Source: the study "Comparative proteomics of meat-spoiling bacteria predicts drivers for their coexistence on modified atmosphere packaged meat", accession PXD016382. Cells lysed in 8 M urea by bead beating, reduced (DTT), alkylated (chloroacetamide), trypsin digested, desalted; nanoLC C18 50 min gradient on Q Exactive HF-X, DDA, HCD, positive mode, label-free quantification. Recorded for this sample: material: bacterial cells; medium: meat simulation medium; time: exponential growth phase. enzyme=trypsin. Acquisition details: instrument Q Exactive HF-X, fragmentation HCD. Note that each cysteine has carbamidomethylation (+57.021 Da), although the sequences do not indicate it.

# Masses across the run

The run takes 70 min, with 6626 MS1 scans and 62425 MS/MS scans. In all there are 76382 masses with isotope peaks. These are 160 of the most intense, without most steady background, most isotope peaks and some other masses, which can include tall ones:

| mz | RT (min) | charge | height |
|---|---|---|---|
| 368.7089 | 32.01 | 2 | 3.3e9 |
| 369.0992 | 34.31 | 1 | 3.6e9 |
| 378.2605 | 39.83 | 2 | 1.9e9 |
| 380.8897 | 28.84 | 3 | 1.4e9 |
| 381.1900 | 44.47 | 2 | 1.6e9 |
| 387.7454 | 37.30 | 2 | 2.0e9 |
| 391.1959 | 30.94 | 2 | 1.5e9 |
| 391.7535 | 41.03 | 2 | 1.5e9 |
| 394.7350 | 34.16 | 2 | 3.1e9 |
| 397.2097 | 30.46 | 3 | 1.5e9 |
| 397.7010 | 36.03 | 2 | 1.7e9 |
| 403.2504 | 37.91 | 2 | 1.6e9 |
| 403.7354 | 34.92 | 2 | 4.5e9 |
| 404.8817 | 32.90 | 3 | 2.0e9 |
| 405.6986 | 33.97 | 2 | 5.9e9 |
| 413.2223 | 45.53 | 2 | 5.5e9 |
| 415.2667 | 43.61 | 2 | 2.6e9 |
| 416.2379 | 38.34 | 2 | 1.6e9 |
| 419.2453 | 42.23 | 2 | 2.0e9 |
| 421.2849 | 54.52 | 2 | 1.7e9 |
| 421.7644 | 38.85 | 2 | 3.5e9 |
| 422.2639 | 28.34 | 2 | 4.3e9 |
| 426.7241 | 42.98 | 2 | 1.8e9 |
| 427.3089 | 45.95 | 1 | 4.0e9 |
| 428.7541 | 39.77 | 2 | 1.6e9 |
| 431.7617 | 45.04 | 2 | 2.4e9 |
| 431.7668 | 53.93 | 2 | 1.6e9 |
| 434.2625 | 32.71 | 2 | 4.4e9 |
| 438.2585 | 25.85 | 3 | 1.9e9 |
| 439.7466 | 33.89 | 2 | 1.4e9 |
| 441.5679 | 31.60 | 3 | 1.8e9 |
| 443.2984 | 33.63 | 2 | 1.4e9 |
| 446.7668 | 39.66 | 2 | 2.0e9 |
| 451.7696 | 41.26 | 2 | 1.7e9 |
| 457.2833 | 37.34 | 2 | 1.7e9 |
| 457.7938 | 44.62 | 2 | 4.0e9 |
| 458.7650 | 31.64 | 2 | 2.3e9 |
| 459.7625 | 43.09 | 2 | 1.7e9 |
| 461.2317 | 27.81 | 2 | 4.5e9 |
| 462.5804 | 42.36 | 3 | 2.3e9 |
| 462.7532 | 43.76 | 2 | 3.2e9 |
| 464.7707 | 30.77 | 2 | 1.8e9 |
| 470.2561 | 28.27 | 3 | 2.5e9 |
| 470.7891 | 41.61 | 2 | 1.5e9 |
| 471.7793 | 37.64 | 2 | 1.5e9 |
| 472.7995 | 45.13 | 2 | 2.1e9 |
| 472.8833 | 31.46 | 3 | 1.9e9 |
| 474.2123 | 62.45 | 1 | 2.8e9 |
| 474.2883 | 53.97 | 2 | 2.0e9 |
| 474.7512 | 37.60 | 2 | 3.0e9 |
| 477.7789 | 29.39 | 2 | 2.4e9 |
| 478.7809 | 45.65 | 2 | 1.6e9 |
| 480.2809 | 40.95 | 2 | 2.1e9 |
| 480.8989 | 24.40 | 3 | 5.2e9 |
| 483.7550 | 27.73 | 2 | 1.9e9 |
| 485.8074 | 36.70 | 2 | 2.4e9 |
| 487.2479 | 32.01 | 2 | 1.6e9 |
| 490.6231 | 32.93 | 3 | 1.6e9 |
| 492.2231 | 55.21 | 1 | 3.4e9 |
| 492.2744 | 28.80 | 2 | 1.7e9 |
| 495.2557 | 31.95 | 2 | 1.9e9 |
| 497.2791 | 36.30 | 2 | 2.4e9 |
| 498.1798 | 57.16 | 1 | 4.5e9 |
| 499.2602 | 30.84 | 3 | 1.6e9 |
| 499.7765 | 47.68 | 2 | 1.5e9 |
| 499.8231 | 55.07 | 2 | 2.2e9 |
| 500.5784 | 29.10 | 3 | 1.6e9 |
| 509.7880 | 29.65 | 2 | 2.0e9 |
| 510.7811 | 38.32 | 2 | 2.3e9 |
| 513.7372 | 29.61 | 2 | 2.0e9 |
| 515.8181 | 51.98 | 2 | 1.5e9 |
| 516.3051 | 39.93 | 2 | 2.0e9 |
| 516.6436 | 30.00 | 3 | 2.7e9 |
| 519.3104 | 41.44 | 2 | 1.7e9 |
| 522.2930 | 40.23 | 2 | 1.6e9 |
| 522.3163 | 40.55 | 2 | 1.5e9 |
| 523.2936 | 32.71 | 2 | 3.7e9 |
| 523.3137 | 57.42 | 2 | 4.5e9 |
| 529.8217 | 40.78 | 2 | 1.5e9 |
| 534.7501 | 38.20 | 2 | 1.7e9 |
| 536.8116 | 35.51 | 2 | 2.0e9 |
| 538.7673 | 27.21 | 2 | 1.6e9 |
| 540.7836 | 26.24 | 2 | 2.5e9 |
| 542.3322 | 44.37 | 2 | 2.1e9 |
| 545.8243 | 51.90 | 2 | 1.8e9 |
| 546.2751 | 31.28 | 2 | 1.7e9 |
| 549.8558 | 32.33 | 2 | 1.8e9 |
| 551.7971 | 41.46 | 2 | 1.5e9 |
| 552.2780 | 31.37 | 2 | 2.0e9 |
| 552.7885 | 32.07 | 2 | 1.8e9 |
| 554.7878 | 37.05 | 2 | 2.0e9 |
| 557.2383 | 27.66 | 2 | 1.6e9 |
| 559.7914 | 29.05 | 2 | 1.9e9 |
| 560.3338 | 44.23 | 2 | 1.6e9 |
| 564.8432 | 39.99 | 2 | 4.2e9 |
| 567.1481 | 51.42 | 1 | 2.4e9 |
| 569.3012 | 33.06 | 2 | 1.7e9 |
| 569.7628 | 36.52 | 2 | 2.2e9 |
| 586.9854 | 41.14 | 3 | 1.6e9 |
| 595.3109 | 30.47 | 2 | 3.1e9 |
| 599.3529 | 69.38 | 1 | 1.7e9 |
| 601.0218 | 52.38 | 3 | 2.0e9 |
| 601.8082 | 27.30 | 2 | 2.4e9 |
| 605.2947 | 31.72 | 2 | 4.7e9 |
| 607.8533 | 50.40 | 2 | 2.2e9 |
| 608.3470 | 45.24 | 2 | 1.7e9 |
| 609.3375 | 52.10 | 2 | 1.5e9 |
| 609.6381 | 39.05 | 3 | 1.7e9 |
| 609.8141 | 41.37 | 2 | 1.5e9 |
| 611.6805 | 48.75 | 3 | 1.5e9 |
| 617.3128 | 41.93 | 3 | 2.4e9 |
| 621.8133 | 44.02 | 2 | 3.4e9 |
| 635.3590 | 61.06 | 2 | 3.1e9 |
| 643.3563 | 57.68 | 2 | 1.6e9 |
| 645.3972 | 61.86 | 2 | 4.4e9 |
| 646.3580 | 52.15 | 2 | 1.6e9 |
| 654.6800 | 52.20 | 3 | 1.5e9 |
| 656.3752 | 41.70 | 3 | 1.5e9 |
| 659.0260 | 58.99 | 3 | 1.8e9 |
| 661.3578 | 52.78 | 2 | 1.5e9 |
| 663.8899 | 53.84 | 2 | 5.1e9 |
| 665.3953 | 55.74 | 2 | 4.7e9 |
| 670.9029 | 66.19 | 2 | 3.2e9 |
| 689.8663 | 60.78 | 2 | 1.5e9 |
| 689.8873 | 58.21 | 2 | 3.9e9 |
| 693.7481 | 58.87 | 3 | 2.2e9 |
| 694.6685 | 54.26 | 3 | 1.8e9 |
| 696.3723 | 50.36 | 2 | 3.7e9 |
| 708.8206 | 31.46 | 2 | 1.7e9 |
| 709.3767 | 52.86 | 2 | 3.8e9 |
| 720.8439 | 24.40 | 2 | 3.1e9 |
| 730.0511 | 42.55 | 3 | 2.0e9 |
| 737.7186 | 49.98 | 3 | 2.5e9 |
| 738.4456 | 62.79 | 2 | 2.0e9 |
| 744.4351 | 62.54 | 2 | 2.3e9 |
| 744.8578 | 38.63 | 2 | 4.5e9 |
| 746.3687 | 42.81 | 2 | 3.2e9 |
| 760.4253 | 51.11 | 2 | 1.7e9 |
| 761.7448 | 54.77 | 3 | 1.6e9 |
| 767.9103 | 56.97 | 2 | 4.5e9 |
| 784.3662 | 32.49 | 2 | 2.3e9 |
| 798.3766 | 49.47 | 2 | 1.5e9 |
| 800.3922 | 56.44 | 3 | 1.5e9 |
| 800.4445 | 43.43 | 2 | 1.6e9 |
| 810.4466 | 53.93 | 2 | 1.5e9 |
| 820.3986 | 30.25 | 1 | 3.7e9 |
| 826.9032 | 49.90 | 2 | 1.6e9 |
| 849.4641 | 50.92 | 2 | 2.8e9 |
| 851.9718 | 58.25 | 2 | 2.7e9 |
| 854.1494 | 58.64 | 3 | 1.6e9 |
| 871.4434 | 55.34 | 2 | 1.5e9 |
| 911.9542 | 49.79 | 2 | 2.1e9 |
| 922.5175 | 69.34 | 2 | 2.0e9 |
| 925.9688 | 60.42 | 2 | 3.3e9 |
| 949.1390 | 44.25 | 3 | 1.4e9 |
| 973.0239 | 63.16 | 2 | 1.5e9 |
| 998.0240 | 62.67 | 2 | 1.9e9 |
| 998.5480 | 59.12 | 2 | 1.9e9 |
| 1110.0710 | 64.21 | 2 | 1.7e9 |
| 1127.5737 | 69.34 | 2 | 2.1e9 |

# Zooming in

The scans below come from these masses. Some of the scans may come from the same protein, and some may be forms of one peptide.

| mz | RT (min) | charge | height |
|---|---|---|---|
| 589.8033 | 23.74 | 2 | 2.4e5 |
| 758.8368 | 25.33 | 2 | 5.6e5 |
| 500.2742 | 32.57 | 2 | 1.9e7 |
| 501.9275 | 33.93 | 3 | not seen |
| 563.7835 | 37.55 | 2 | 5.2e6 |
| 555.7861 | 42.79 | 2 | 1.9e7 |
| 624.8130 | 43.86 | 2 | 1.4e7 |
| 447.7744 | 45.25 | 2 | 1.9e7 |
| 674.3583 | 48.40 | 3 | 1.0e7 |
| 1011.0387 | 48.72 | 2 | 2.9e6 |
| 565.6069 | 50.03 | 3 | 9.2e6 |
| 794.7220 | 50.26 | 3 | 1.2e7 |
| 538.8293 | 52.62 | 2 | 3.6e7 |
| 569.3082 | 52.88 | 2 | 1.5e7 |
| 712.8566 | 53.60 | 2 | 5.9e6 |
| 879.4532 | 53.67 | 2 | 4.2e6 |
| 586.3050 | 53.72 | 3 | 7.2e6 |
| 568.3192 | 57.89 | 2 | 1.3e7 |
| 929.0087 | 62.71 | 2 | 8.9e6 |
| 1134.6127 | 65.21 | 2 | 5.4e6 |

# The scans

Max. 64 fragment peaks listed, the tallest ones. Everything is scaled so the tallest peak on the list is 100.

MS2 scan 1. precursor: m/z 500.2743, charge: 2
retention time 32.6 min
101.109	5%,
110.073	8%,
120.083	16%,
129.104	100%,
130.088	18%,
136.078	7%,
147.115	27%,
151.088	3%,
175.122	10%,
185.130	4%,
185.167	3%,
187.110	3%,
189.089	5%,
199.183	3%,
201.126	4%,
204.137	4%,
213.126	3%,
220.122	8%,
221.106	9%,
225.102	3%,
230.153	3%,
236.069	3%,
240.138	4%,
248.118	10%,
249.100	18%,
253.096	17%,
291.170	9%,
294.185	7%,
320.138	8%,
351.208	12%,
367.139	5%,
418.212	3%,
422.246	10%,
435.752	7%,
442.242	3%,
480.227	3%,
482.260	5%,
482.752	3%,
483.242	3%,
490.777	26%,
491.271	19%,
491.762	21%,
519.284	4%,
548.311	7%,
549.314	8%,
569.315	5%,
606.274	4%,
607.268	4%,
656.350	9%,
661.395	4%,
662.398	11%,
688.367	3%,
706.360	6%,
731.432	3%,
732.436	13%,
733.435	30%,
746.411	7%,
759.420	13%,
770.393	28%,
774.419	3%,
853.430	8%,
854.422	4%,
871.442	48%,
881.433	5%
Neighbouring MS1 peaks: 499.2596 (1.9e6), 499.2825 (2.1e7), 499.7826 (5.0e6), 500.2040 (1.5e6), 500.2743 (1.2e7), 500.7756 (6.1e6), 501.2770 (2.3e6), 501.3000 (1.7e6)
Call: KTNSFAGFK, probability 99%
Marked peaks: 101.11 a1 | 120.08 imm. F | 129.10 y1-18 | 130.09 y1-17 | 147.12 y1 | 213.13 b2-17 | 230.15 b2 | 294.19 y2 | 351.21 y3 | 418.21 b8-18^2 | 422.25 y4 | 491.27 p-18^2 | 491.76 p-17^2 | 569.32 y5 | 656.35 y6 | 706.36 b7 | 770.39 y7 | 853.43 b8 | 854.42 y8-17 | 871.44 y8

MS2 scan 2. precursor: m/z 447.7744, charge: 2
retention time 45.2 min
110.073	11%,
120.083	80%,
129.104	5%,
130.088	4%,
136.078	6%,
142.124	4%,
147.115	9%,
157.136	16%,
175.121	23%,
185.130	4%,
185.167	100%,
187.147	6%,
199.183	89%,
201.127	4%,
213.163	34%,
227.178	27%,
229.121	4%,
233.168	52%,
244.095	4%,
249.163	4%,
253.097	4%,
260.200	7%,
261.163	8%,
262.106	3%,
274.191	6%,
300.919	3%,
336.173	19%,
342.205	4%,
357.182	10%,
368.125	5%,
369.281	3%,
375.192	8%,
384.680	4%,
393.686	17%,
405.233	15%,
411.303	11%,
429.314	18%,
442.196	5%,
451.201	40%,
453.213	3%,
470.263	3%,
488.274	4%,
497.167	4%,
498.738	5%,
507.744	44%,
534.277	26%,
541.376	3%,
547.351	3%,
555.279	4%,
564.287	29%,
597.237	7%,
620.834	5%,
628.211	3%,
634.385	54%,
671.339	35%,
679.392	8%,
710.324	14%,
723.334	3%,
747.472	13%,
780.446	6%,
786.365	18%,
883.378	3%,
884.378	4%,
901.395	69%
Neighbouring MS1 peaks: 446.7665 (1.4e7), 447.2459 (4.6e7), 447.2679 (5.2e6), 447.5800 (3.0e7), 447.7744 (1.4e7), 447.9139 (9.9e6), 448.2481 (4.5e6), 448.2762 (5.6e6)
Call: FLSSSLIK, probability 98%
Marked peaks: 120.08 imm. F | 129.10 y1-18 | 130.09 y1-17 | 147.12 y1 | 233.17 a2 | 244.10 SSS-18 internal | 260.20 y2 | 261.16 b2 | 262.11 SSS internal | 375.19 LSSS internal | 547.35 y5 | 634.39 y6 | 747.47 y7
Probable co-eluting peptide: VLLIDDHEMVR, 3+, precursor 447.25. Ions: 175.12 y1 | 213.16 b2 | 274.19 y2 | 405.23 y3 | 534.28 y4 | 671.34 y5 | 786.37 y6 | 901.40 y7

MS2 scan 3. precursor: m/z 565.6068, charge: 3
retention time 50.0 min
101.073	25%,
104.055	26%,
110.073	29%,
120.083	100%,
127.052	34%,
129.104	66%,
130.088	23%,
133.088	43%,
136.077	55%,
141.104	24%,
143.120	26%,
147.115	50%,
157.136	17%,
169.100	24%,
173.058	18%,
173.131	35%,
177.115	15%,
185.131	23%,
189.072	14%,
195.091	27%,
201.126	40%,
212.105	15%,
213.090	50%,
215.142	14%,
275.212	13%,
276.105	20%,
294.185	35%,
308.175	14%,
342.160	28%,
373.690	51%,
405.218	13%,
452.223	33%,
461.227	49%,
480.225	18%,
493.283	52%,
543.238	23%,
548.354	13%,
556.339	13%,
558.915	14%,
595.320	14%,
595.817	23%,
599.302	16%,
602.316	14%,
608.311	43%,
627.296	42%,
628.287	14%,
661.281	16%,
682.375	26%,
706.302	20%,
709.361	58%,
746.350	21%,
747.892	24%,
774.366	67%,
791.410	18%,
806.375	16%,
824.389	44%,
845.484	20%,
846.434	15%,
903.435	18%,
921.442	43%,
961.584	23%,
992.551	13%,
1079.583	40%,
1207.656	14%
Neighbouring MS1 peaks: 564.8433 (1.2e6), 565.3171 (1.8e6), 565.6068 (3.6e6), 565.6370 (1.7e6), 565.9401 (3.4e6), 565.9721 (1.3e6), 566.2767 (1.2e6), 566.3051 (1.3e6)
Call: GDIGHFFPDTDAQFK, probability 99%
Marked peaks: 101.07 imm. Q | 110.07 imm. H | 120.08 imm. F | 129.10 y1-18 | 130.09 y1-17 | 147.12 y1 | 173.06 b2 | 195.09 GH internal | 213.09 PD internal | 294.19 y2 | 308.18 IGH internal | 342.16 GHF internal | 405.22 y3-17 | 452.22 y8-18^2 | 461.23 y8^2 | 480.23 b5 | 493.28 y4 | 599.30 a6 | 608.31 y5 | 627.30 b6 | 709.36 y6 | 774.37 b7 | 806.38 y7-18 | 824.39 y7 | 903.44 y8-18 | 921.44 y8

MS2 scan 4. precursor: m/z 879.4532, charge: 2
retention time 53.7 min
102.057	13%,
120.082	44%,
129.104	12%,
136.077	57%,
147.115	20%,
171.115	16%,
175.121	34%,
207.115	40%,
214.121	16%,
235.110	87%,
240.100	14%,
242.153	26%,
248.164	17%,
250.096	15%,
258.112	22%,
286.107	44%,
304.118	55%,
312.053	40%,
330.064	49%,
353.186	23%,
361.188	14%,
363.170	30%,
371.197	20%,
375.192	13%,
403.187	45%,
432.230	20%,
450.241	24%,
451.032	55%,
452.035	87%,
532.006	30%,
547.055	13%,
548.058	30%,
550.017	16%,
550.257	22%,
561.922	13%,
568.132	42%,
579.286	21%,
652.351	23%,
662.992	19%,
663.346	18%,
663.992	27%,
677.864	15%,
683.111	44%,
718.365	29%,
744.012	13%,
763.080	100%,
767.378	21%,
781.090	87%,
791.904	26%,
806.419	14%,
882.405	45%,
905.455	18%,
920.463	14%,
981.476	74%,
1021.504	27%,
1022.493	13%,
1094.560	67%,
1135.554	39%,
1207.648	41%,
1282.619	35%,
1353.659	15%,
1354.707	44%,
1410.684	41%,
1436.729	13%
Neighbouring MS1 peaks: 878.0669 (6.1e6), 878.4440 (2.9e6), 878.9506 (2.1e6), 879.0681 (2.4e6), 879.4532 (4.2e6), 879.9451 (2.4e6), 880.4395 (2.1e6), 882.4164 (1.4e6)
Call: SSEVFLLVDDSKFDR as its M+1 isotope, probability 99%
Marked peaks: 102.06 imm. E | 120.08 imm. F | 175.12 y1 | 286.11 b3-18 | 304.12 b3 | 375.19 a4 | 403.19 b4 | 550.26 b5 | 652.35 y5 | 663.35 b6 | 677.86 y11^2 | 767.38 y6 | 882.41 y7 | 981.48 y8 | 1094.56 y9 | 1207.65 y10 | 1354.71 y11

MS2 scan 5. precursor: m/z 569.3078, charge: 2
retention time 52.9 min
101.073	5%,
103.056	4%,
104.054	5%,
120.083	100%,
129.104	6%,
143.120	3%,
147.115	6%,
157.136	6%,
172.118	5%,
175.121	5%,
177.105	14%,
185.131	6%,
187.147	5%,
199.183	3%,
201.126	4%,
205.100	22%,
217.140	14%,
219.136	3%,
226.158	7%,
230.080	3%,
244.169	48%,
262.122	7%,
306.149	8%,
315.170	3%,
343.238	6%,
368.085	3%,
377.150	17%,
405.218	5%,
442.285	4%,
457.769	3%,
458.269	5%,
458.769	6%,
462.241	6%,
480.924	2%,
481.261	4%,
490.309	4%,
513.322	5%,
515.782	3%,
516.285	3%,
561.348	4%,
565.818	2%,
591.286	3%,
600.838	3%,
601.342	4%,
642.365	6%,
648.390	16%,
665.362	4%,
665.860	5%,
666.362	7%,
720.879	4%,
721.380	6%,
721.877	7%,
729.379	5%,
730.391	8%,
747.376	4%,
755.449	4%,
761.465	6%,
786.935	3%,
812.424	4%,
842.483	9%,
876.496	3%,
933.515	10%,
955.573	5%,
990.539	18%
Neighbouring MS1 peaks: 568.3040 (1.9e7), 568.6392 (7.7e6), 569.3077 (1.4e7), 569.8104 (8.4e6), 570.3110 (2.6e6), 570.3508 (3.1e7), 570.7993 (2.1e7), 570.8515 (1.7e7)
Call: FGGDISAFVPK, probability 99%
Marked peaks: 120.08 imm. F | 129.10 y1-18 | 147.12 y1 | 177.11 a2 | 201.13 IS internal | 205.10 b2 | 226.16 y2-18 | 230.08 GGD internal | 244.17 y2 | 262.12 b3 | 306.15 SAF internal | 343.24 y3 | 377.15 b4 | 405.22 SAFV internal | 490.31 y4 | 561.35 y5 | 761.47 y7 | 876.50 y8 | 933.52 y9 | 990.54 y10

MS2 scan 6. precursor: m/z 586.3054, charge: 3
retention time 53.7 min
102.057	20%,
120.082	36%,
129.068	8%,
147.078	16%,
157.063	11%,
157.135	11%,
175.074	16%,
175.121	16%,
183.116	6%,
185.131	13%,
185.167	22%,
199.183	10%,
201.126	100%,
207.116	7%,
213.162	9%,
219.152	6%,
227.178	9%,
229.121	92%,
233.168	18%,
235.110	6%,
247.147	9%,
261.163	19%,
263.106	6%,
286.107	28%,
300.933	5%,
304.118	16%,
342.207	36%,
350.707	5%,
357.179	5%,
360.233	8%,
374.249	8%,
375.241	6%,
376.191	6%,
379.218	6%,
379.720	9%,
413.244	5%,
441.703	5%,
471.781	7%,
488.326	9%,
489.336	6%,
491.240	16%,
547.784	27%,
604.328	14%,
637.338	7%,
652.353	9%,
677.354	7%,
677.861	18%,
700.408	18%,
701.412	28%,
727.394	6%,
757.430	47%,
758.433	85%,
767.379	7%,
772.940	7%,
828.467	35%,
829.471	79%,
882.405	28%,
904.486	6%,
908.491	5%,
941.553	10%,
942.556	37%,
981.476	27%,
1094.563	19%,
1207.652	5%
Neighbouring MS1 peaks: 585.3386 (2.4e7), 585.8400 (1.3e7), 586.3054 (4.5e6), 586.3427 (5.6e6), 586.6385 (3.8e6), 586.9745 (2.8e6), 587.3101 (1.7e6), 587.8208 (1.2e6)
Call: SSEVFLLVDDSKFDR, probability 99%
Marked peaks: 102.06 imm. E | 120.08 imm. F | 147.08 a2 | 157.06 b2-18 | 175.07 b2 | 175.12 y1 | 286.11 b3-18 | 304.12 b3 | 360.23 VFL internal | 374.25 FLL internal | 376.19 EVF internal | 441.70 y7^2 | 491.24 y8^2 | 547.78 y9^2 | 604.33 y10^2 | 652.35 y5 | 677.86 y11^2 | 727.39 y12^2 | 767.38 y6 | 882.41 y7 | 981.48 y8 | 1094.56 y9 | 1207.65 y10

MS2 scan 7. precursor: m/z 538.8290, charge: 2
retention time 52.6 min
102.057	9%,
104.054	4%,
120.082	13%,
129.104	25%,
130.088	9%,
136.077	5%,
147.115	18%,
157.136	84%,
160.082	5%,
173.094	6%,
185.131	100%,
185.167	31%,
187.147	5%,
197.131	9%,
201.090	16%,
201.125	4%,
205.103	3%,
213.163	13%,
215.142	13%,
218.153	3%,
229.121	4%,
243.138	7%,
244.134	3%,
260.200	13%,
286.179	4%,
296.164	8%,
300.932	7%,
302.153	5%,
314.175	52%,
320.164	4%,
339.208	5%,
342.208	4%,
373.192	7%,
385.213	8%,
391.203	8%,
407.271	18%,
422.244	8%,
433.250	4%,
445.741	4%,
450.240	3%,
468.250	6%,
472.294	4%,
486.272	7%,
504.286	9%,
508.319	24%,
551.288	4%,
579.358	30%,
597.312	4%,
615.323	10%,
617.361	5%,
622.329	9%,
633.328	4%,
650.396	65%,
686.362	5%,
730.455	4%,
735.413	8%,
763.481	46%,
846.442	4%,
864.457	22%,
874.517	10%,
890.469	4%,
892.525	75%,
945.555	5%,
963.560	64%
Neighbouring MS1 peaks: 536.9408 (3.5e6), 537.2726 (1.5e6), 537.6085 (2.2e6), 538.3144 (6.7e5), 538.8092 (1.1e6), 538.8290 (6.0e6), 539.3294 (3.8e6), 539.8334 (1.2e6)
Call: IAELAATFIK, probability 99%
Marked peaks: 102.06 imm. E | 120.08 imm. F | 129.10 y1-18 | 130.09 y1-17 | 147.12 y1 | 157.14 a2 | 173.09 AT internal | 185.13 b2 | 201.09 AE internal | 215.14 EL-28 internal | 243.14 EL internal | 244.13 AAT internal | 260.20 y2 | 286.18 a3 | 296.16 b3-18 | 302.15 ATF-18 internal | 314.18 b3 | 320.16 ATF internal | 385.21 AELA internal | 391.20 AATF internal | 407.27 y3 | 433.25 ATFI internal | 508.32 y4 | 579.36 y5 | 650.40 y6 | 763.48 y7 | 874.52 y8-18 | 892.53 y8 | 945.56 y9-18 | 963.56 y9
Probable co-eluting peptide: IVELAEGFAK, 2+, precursor 538.81. Ions: 213.16 b2 | 218.15 y2 | 342.21 b3 | 422.24 y4 | 551.29 y5 | 622.33 y6 | 735.41 y7 | 864.46 y8

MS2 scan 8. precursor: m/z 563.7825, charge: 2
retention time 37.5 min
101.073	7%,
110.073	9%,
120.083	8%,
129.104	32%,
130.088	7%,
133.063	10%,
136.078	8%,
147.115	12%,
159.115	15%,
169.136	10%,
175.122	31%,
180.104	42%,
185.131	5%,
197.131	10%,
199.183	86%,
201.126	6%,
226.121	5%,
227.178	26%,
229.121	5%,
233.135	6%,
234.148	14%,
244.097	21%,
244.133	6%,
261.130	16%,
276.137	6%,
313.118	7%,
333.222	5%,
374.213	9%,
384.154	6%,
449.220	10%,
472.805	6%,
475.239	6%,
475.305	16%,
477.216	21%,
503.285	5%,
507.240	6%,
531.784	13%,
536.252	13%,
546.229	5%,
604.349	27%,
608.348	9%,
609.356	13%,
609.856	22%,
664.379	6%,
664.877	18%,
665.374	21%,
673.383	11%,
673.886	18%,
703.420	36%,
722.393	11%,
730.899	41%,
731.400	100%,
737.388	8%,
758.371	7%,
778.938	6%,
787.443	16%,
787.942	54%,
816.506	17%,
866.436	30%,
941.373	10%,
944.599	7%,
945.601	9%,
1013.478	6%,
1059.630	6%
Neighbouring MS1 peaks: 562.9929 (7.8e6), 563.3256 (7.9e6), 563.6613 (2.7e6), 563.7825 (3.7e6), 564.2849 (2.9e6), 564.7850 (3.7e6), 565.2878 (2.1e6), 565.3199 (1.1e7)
Call: LM[Oxidation]EEFQVSK, probability 90%
Marked peaks: 101.07 imm. Q | 120.08 imm. F | 129.10 y1-18 | 130.09 y1-17 | 147.12 y1 | 197.13 b2-64 | 233.14 a2 | 234.15 y2 | 261.13 b2 | 475.24 y8-64^2 | 507.24 y8^2 | 531.78 p-64^2 | 608.35 y5 | 737.39 y6 | 866.44 y7 | 1013.48 y8
Probable co-eluting peptide: ILDQSADKIVETAKR, 3+, precursor 562.99. Ions: 175.12 y1 | 227.18 b2 | 475.31 y4 | 604.35 y5 | 703.42 y6 | 816.51 y7 | 944.60 y8 | 1059.63 y9

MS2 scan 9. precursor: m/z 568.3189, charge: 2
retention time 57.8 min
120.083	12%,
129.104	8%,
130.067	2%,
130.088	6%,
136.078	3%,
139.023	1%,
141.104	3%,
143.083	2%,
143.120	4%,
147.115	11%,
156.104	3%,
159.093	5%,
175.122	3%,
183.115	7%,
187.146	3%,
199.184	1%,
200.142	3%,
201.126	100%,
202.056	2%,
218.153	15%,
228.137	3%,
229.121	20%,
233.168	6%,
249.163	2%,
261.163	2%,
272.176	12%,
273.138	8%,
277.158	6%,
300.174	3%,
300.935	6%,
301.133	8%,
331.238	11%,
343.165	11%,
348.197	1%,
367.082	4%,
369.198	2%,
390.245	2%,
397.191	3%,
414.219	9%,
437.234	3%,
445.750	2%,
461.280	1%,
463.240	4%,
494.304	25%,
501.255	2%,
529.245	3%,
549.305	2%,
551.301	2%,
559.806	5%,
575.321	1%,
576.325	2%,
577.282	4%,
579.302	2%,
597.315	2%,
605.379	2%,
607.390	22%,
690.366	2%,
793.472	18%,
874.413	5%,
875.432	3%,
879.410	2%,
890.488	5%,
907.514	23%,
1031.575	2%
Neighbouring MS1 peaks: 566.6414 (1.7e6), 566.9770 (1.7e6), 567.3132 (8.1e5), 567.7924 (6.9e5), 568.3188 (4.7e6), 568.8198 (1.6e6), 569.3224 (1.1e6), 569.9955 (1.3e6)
Call: DLNWIYLAK, probability 99%
Marked peaks: 129.10 y1-18 | 130.09 y1-17 | 136.08 imm. Y | 147.12 y1 | 159.09 imm. W | 200.14 y2-18 | 201.13 a2 | 218.15 y2 | 228.14 LN internal | 229.12 b2 | 249.16 IY-28 internal | 273.14 NW-28 internal | 277.16 IY internal | 300.17 WI internal | 301.13 NW internal | 331.24 y3 | 343.17 b3 | 348.20 YLA internal | 390.25 IYL internal | 414.22 LNW internal | 445.75 y7-17^2 | 461.28 IYLA internal | 463.24 WIY internal | 494.30 y4 | 501.26 a4 | 529.25 b4 | 559.81 p-17^2 | 576.33 WIYL internal | 577.28 NWIY internal | 607.39 y5 | 793.47 y6 | 890.49 y7-17 | 907.51 y7

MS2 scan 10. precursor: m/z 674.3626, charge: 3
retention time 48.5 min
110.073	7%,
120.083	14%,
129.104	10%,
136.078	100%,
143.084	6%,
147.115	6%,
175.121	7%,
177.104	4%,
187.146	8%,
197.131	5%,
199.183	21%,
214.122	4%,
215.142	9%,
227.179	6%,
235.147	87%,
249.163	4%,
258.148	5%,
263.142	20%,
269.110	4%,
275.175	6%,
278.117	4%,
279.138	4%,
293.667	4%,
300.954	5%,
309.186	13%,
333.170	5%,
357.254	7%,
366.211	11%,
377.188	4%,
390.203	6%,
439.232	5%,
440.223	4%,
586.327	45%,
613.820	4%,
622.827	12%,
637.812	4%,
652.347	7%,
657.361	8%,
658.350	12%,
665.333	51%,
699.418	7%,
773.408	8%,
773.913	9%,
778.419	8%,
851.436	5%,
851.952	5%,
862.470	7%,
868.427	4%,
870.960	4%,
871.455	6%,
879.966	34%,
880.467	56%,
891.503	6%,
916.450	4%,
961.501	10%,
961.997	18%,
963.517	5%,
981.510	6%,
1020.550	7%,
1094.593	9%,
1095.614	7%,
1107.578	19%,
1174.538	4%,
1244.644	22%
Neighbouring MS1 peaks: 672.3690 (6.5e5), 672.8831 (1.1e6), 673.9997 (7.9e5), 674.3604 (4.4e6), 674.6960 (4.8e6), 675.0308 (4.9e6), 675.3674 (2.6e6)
Call: VYGGVSTIHSELIPYTER, probability 90%
Marked peaks: 110.07 imm. H | 136.08 imm. Y | 175.12 y1 | 187.15 TI-28 internal | 197.13 TI-18 internal | 199.18 LI-28 internal | 214.12 GGV internal | 215.14 TI internal | 227.18 LI internal | 235.15 a2 | 263.14 b2 | 278.12 YGG internal | 333.17 y5^2 | 377.19 b4 | 439.23 STIH internal | 613.82 y10-18^2 | 622.83 y10^2 | 665.33 y5 | 773.41 y13^2 | 773.91 y13^2 13C | 778.42 y6 | 870.96 y16-18^2 | 871.46 y16-17^2 | 879.97 y16^2 | 880.47 y16^2 13C | 891.50 y7 | 961.50 y17^2 | 962.00 y17^2 13C | 1020.55 y8 | 1107.58 y9 | 1244.64 y10

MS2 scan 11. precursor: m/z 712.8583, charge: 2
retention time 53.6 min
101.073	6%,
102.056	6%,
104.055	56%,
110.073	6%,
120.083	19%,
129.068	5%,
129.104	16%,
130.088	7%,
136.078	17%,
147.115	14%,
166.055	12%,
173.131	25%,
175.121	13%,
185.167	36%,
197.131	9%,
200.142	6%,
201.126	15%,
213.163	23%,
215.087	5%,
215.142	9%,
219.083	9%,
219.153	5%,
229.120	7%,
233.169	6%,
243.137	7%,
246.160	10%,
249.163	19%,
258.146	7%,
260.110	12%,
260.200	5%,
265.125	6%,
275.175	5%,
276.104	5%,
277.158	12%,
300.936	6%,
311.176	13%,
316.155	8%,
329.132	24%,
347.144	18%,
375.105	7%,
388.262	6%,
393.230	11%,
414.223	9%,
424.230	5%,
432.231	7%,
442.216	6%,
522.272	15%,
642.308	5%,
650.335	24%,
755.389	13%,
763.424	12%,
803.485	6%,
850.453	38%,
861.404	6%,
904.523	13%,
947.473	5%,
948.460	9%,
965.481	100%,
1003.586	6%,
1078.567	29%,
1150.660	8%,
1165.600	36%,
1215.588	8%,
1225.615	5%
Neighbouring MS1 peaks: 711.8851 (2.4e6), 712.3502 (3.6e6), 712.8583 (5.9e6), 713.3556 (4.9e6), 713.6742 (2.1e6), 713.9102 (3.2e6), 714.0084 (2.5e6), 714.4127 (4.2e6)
Call: AGMSIDSLQEFAR, probability 99%
Marked peaks: 101.07 a2 | 102.06 imm. E | 104.06 imm. M | 120.08 imm. F | 129.07 b2 | 173.13 SI-28 internal | 175.12 y1 | 201.13 SI internal | 219.08 MS internal | 229.12 ID internal | 246.16 y2 | 260.11 b3 | 276.10 GMS internal | 316.16 SID internal | 329.13 b4-18 | 347.14 b4 | 393.23 y3 | 442.22 b5-18 | 522.27 y4 | 650.34 y5 | 763.42 y6 | 850.45 y7 | 947.47 y8-18 | 948.46 y8-17 | 965.48 y8 | 1078.57 y9 | 1165.60 y10

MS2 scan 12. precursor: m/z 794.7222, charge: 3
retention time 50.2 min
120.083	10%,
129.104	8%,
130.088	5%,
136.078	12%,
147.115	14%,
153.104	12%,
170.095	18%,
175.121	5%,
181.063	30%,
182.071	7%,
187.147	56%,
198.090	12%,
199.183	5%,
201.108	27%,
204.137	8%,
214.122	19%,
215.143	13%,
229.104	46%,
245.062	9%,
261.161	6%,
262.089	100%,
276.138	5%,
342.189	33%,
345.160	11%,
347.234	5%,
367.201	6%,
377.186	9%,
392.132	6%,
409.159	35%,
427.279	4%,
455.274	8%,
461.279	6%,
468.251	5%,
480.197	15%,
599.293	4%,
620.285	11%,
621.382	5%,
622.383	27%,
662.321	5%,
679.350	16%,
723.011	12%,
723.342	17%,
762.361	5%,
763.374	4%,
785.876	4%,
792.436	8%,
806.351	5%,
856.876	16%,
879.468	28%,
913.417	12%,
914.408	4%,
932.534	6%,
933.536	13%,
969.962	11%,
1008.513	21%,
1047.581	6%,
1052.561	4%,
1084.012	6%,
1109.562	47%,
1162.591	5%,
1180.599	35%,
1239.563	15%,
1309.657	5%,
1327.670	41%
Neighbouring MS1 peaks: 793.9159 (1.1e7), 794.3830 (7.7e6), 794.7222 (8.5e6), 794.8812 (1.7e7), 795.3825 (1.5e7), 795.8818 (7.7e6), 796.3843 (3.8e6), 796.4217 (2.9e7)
Call: TIPMIITNEEPNEHYMTYGK as its M+1 isotope, probability 99%
Marked peaks: 129.10 y1-18 | 130.09 y1-17 | 136.08 imm. Y | 147.12 y1 | 187.15 a2 | 204.14 y2 | 215.14 b2 | 342.19 IPM internal | 367.20 y3 | 455.27 IPMI internal | 468.25 y4 | 599.29 y5 | 620.29 y10^2 | 723.01 y18^3 | 723.34 y18^3 13C | 762.36 y6 | 806.35 y13^2 | 856.88 y14^2 | 913.42 y15^2 | 969.96 y16^2 | 1084.01 y18^2 | 1239.56 y10

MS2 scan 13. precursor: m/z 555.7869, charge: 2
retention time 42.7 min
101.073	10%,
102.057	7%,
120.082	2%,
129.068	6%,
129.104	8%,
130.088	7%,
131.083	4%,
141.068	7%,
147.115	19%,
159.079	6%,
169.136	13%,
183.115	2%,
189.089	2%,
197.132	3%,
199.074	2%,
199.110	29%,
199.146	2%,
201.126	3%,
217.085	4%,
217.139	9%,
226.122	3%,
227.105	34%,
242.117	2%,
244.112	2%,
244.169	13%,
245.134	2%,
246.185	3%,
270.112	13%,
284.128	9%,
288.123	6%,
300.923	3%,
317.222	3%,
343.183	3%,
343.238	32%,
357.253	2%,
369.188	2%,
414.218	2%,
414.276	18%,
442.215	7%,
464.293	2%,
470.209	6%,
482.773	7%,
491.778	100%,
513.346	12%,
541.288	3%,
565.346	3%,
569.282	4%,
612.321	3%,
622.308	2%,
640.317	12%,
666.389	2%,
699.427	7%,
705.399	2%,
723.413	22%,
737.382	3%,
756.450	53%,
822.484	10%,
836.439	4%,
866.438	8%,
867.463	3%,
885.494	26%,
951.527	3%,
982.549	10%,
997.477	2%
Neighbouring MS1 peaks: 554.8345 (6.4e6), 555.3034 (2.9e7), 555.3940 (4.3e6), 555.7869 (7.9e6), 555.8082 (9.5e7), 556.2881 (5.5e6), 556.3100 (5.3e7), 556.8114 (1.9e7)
Against scan 8, this peptide measures about 15.99 Da lighter. Recurring here: that scan's y1, y6 and y7. Moved by the same mass: scan 8's b2 to 245.13, y8 to 997.48.
Call: LMEEFQVSK, probability 90%
Marked peaks: 101.07 imm. Q | 102.06 imm. E | 120.08 imm. F | 129.10 y1-18 | 130.09 y1-17 | 147.12 y1 | 217.14 a2 | 245.13 b2 | 737.38 y6 | 866.44 y7 | 997.48 y8
Probable co-eluting peptide: GAPEGWVAPVK, 2+, precursor 555.81. Ions: 129.07 b2 | 226.12 b3 | 246.19 y2 | 343.24 y3 | 414.28 y4 | 513.35 y5 | 699.43 y6 | 756.45 y7 | 885.49 y8 | 982.55 y9

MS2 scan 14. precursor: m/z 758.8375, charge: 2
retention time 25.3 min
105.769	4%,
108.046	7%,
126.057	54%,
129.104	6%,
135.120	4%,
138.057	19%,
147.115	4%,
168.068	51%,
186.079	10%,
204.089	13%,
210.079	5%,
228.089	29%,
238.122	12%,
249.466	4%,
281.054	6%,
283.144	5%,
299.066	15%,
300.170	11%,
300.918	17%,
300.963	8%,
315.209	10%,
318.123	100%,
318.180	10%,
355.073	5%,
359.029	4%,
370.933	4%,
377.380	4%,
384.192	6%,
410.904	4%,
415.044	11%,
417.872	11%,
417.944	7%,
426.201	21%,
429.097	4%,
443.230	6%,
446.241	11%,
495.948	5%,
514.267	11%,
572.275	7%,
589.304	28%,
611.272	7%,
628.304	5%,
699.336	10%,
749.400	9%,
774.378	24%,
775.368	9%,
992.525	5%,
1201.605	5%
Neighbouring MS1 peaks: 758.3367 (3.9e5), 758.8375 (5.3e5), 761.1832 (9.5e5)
Call: no confident match

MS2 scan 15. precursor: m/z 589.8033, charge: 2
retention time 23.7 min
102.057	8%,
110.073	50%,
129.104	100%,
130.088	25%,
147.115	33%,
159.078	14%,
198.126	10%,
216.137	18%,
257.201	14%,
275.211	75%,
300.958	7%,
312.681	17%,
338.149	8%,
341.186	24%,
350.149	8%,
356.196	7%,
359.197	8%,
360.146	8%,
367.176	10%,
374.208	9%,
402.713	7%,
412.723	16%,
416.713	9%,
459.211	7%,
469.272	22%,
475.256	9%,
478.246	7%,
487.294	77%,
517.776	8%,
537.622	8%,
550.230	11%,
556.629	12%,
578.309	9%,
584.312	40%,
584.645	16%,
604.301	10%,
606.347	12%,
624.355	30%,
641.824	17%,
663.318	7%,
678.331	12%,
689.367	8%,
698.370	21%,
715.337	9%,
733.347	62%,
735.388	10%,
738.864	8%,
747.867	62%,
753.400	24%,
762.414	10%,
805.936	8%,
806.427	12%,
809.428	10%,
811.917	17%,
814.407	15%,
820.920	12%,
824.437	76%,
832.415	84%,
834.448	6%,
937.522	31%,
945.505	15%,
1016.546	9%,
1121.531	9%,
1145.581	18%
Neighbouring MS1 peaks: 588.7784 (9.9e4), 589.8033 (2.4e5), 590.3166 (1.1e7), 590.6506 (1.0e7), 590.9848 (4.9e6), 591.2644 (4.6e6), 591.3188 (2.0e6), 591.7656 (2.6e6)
Call: unassigned

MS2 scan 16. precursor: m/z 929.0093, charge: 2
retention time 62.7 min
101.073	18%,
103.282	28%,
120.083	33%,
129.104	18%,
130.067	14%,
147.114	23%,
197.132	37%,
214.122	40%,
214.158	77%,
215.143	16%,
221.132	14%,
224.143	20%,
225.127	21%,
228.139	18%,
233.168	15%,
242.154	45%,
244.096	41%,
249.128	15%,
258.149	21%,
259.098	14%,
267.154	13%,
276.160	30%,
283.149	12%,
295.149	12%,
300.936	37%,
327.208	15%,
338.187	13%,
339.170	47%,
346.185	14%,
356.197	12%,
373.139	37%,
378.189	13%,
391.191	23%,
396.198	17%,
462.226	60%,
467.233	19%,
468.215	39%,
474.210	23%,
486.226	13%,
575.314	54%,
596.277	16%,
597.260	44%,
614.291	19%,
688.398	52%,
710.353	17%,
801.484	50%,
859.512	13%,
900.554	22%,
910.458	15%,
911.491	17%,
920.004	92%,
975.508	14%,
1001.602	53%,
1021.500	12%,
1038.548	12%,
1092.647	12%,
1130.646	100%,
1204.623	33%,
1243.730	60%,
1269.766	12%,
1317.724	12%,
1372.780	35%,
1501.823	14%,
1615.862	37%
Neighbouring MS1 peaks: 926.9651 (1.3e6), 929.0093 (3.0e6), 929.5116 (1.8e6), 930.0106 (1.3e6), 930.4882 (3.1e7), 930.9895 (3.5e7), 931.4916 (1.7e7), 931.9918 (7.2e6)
Call: QLNEEIETVILLADEK, probability 99%
Marked peaks: 101.07 a1 | 129.10 y1-18 | 147.11 y1 | 214.16 a2 | 224.14 b2-18 | 225.13 b2-17 | 228.14 LN internal | 242.15 b2 | 244.10 NE internal | 258.15 y2-18 | 259.10 EE internal | 276.16 y2 | 338.19 b3-18 | 339.17 b3-17 | 356.20 b3 | 373.14 NEE internal | 391.19 y3 | 462.23 y4 | 467.23 b4-18 | 468.22 b4-17 | 486.23 LNEE internal | 575.31 y5 | 596.28 b5-18 | 597.26 b5-17 | 614.29 b5 | 688.40 y6 | 710.35 b6-17 | 801.48 y7 | 900.55 y8 | 920.00 p-18^2 | 1001.60 y9 | 1130.65 y10 | 1243.73 y11 | 1372.78 y12 | 1501.82 y13 | 1615.86 y14

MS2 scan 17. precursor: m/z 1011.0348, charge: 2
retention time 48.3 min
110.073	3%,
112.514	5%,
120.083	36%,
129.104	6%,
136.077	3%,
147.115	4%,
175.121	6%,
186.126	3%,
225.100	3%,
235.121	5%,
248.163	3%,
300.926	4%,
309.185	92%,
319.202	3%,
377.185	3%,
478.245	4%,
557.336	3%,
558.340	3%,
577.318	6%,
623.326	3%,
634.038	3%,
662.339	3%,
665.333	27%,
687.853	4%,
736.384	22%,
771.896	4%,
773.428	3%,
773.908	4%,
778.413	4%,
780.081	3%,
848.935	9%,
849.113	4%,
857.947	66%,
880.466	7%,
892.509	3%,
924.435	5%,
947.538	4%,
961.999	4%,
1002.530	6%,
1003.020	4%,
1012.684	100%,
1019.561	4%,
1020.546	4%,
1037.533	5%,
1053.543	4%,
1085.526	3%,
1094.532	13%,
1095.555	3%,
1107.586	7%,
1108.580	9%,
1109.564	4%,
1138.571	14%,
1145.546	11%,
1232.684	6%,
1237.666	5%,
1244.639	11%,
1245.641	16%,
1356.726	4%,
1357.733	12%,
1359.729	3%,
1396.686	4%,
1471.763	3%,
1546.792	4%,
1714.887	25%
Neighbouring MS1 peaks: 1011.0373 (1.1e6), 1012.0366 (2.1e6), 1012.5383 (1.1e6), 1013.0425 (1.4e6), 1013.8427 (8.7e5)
Same neutral mass as scan 10, in a different charge state and at about the same time. Shared peaks include scan 10's b4, y1, y5, y6, y8, y9 and y10.
Call: VYGGVSTIHSELIPYTER, probability 90%
Marked peaks: 110.07 imm. H | 136.08 imm. Y | 175.12 y1 | 377.19 b4 | 665.33 y5 | 778.41 y6 | 1002.53 y8-18 | 1020.55 y8 | 1107.59 y9 | 1244.64 y10 | 1245.64 y10 13C | 1356.73 b13 | 1357.73 y11

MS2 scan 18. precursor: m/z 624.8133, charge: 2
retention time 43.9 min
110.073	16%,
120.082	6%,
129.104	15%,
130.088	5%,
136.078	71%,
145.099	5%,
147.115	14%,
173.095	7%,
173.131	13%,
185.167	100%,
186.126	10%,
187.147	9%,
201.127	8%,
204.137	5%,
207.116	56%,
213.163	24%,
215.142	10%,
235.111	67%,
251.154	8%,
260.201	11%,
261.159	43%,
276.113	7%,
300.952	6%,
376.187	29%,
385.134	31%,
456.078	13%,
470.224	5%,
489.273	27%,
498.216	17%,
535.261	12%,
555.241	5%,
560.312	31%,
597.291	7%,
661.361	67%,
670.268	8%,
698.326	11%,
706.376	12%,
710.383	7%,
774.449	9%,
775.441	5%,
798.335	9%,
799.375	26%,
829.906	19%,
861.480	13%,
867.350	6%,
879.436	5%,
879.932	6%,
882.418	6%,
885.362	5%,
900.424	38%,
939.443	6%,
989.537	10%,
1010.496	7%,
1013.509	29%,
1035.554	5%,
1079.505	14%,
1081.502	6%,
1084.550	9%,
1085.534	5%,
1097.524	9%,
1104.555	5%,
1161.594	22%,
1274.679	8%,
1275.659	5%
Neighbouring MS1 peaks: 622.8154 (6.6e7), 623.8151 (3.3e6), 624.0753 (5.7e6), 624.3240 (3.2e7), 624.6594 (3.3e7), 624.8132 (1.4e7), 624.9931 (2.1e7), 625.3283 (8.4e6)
Call: YALTTYCDLK as its M+1 isotope, probability 99%
Marked peaks: 129.10 y1-18 | 130.09 y1-17 | 136.08 imm. Y | 147.12 y1 | 207.12 a2 | 235.11 b2 | 260.20 y2 | 535.26 y4 | 698.33 y5 | 799.38 y6 | 882.42 y7-18 | 900.42 y7 | 1013.51 y8 | 1084.55 y9

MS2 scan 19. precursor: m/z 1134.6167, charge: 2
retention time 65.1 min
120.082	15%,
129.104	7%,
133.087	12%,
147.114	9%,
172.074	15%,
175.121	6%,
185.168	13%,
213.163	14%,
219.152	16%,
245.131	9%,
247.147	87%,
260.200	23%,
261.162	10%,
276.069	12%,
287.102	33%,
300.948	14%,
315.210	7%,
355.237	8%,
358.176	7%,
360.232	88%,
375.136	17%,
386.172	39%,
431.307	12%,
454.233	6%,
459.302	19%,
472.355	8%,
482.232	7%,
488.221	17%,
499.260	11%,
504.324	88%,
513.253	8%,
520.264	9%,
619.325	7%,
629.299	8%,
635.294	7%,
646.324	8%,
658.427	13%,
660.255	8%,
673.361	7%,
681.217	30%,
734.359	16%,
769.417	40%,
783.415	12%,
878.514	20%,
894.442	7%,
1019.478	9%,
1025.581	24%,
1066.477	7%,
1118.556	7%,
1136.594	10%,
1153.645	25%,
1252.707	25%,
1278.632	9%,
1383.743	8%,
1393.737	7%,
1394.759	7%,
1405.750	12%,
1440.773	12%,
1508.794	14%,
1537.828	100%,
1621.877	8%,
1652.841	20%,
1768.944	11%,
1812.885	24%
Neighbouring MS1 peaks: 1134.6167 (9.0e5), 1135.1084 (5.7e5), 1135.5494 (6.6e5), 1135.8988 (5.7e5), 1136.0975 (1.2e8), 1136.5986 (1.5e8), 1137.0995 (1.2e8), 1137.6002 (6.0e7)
Call: NGDVIFLDSGTTTSELIPFIK as its M+1 isotope, probability 99%
Marked peaks: 120.08 imm. F | 129.10 y1-18 | 147.11 y1 | 172.07 b2 | 260.20 y2 | 287.10 b3 | 358.18 a4 | 360.23 VIF internal | 386.17 b4 | 482.23 b5-17 | 499.26 b5 | 504.32 y4 | 629.30 b6-17 | 646.32 b6 | 1508.79 y14 | 1621.88 y15 | 1768.94 y16

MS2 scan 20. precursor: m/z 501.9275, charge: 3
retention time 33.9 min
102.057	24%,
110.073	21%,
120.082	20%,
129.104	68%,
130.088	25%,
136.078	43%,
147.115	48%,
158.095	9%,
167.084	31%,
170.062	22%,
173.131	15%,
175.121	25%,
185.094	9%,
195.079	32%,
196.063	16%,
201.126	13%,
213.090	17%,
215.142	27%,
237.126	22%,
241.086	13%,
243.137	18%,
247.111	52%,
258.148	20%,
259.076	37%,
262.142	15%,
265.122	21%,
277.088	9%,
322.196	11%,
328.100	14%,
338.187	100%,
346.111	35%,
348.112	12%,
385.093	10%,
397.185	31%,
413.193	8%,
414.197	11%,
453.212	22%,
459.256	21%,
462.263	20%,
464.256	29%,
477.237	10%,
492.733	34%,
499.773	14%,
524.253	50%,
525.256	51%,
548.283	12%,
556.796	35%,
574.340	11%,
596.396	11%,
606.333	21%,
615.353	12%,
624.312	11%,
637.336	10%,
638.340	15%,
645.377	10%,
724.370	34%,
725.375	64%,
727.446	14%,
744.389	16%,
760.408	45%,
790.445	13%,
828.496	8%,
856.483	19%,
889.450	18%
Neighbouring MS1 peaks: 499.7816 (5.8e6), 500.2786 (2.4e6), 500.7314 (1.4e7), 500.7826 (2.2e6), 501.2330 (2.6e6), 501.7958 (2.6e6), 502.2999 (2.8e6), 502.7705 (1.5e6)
Call: EYVNAHQTVSLDK, probability 99%
Marked peaks: 102.06 a1 | 110.07 imm. H | 129.10 y1-18 | 130.09 y1-17 | 136.08 imm. Y | 147.12 y1 | 262.14 y2 | 265.12 a2 | 462.26 y4 | 464.26 y8^2 | 499.77 y9^2 | 548.28 y10-17^2 | 556.80 y10^2 | 606.33 y11^2 | 790.45 y7
Probable co-eluting peptide: EM[Oxidation]SLADYR, 2+, precursor 500.73. Ions: 175.12 y1 | 277.09 b2 | 338.19 y2 | 453.21 y3 | 524.25 y4 | 637.34 y5 | 724.37 y6

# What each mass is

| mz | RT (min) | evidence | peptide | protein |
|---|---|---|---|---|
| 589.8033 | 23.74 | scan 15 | unlabelled | - |
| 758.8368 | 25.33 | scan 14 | unlabelled | - |
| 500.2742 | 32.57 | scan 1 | KTNSFAGFK | DeoR/GlpR family DNA-binding transcription regulator (A0AAW9JP69) |
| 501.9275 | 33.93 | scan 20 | EYVNAHQTVSLDK | DeoR/GlpR family DNA-binding transcription regulator (A0AAW9JP69) |
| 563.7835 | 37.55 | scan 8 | LM[Oxidation]EEFQVSK | DeoR/GlpR family DNA-binding transcription regulator (A0AAW9JP69) |
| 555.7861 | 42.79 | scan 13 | LMEEFQVSK | DeoR/GlpR family DNA-binding transcription regulator (A0AAW9JP69) |
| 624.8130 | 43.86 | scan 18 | YALTTYCDLK as its M+1 isotope | DeoR/GlpR family DNA-binding transcription regulator (A0AAW9JP69) |
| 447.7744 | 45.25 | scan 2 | FLSSSLIK | coaD |
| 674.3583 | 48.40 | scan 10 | VYGGVSTIHSELIPYTER | DeoR/GlpR family DNA-binding transcription regulator (A0AAW9JP69) |
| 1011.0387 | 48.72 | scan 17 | VYGGVSTIHSELIPYTER | DeoR/GlpR family DNA-binding transcription regulator (A0AAW9JP69) |
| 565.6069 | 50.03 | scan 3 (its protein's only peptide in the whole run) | GDIGHFFPDTDAQFK | ispF (rests on one peptide) |
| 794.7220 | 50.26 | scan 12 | TIPMIITNEEPNEHYMTYGK as its M+1 isotope | DeoR/GlpR family DNA-binding transcription regulator (A0AAW9JP69) |
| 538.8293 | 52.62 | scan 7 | IAELAATFIK | DeoR/GlpR family DNA-binding transcription regulator (A0AAW9JP69) |
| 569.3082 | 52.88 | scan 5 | FGGDISAFVPK | coaD |
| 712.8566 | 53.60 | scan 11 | AGMSIDSLQEFAR | MerR family transcriptional regulator (A0AAW9JZ91) |
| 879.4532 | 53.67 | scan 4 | SSEVFLLVDDSKFDR as its M+1 isotope | DeoR/GlpR family DNA-binding transcription regulator (A0AAW9JP69) |
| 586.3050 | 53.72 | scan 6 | SSEVFLLVDDSKFDR | DeoR/GlpR family DNA-binding transcription regulator (A0AAW9JP69) |
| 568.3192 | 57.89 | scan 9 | DLNWIYLAK | MerR family transcriptional regulator (A0AAW9JZ91) |
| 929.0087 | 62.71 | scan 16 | QLNEEIETVILLADEK | coaD |
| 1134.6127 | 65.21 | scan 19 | NGDVIFLDSGTTTSELIPFIK as its M+1 isotope | DeoR/GlpR family DNA-binding transcription regulator (A0AAW9JP69) |

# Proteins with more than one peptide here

- Scans 1, 4, 6, 7, 8, 10, 12, 13, 17, 18, 19 and 20: 9 peptides of DeoR/GlpR family DNA-binding transcription regulator (RAK27_07135, A0AAW9JP69). These scans cover residues 12-33, 52-69, 80-110, 145-153 and 197-241 of its 250 residues.
- Scans 2, 5 and 16: 3 peptides of Phosphopantetheine adenylyltransferase (coaD, A0AAW9K3B9). These scans cover residues 109-124, 127-134 and 139-149 of its 163 residues.
- Scans 9 and 11: 2 peptides of MerR family transcriptional regulator (RAK27_09685, A0AAW9JZ91). These scans cover residues 43-51 and 56-68 of its 142 residues.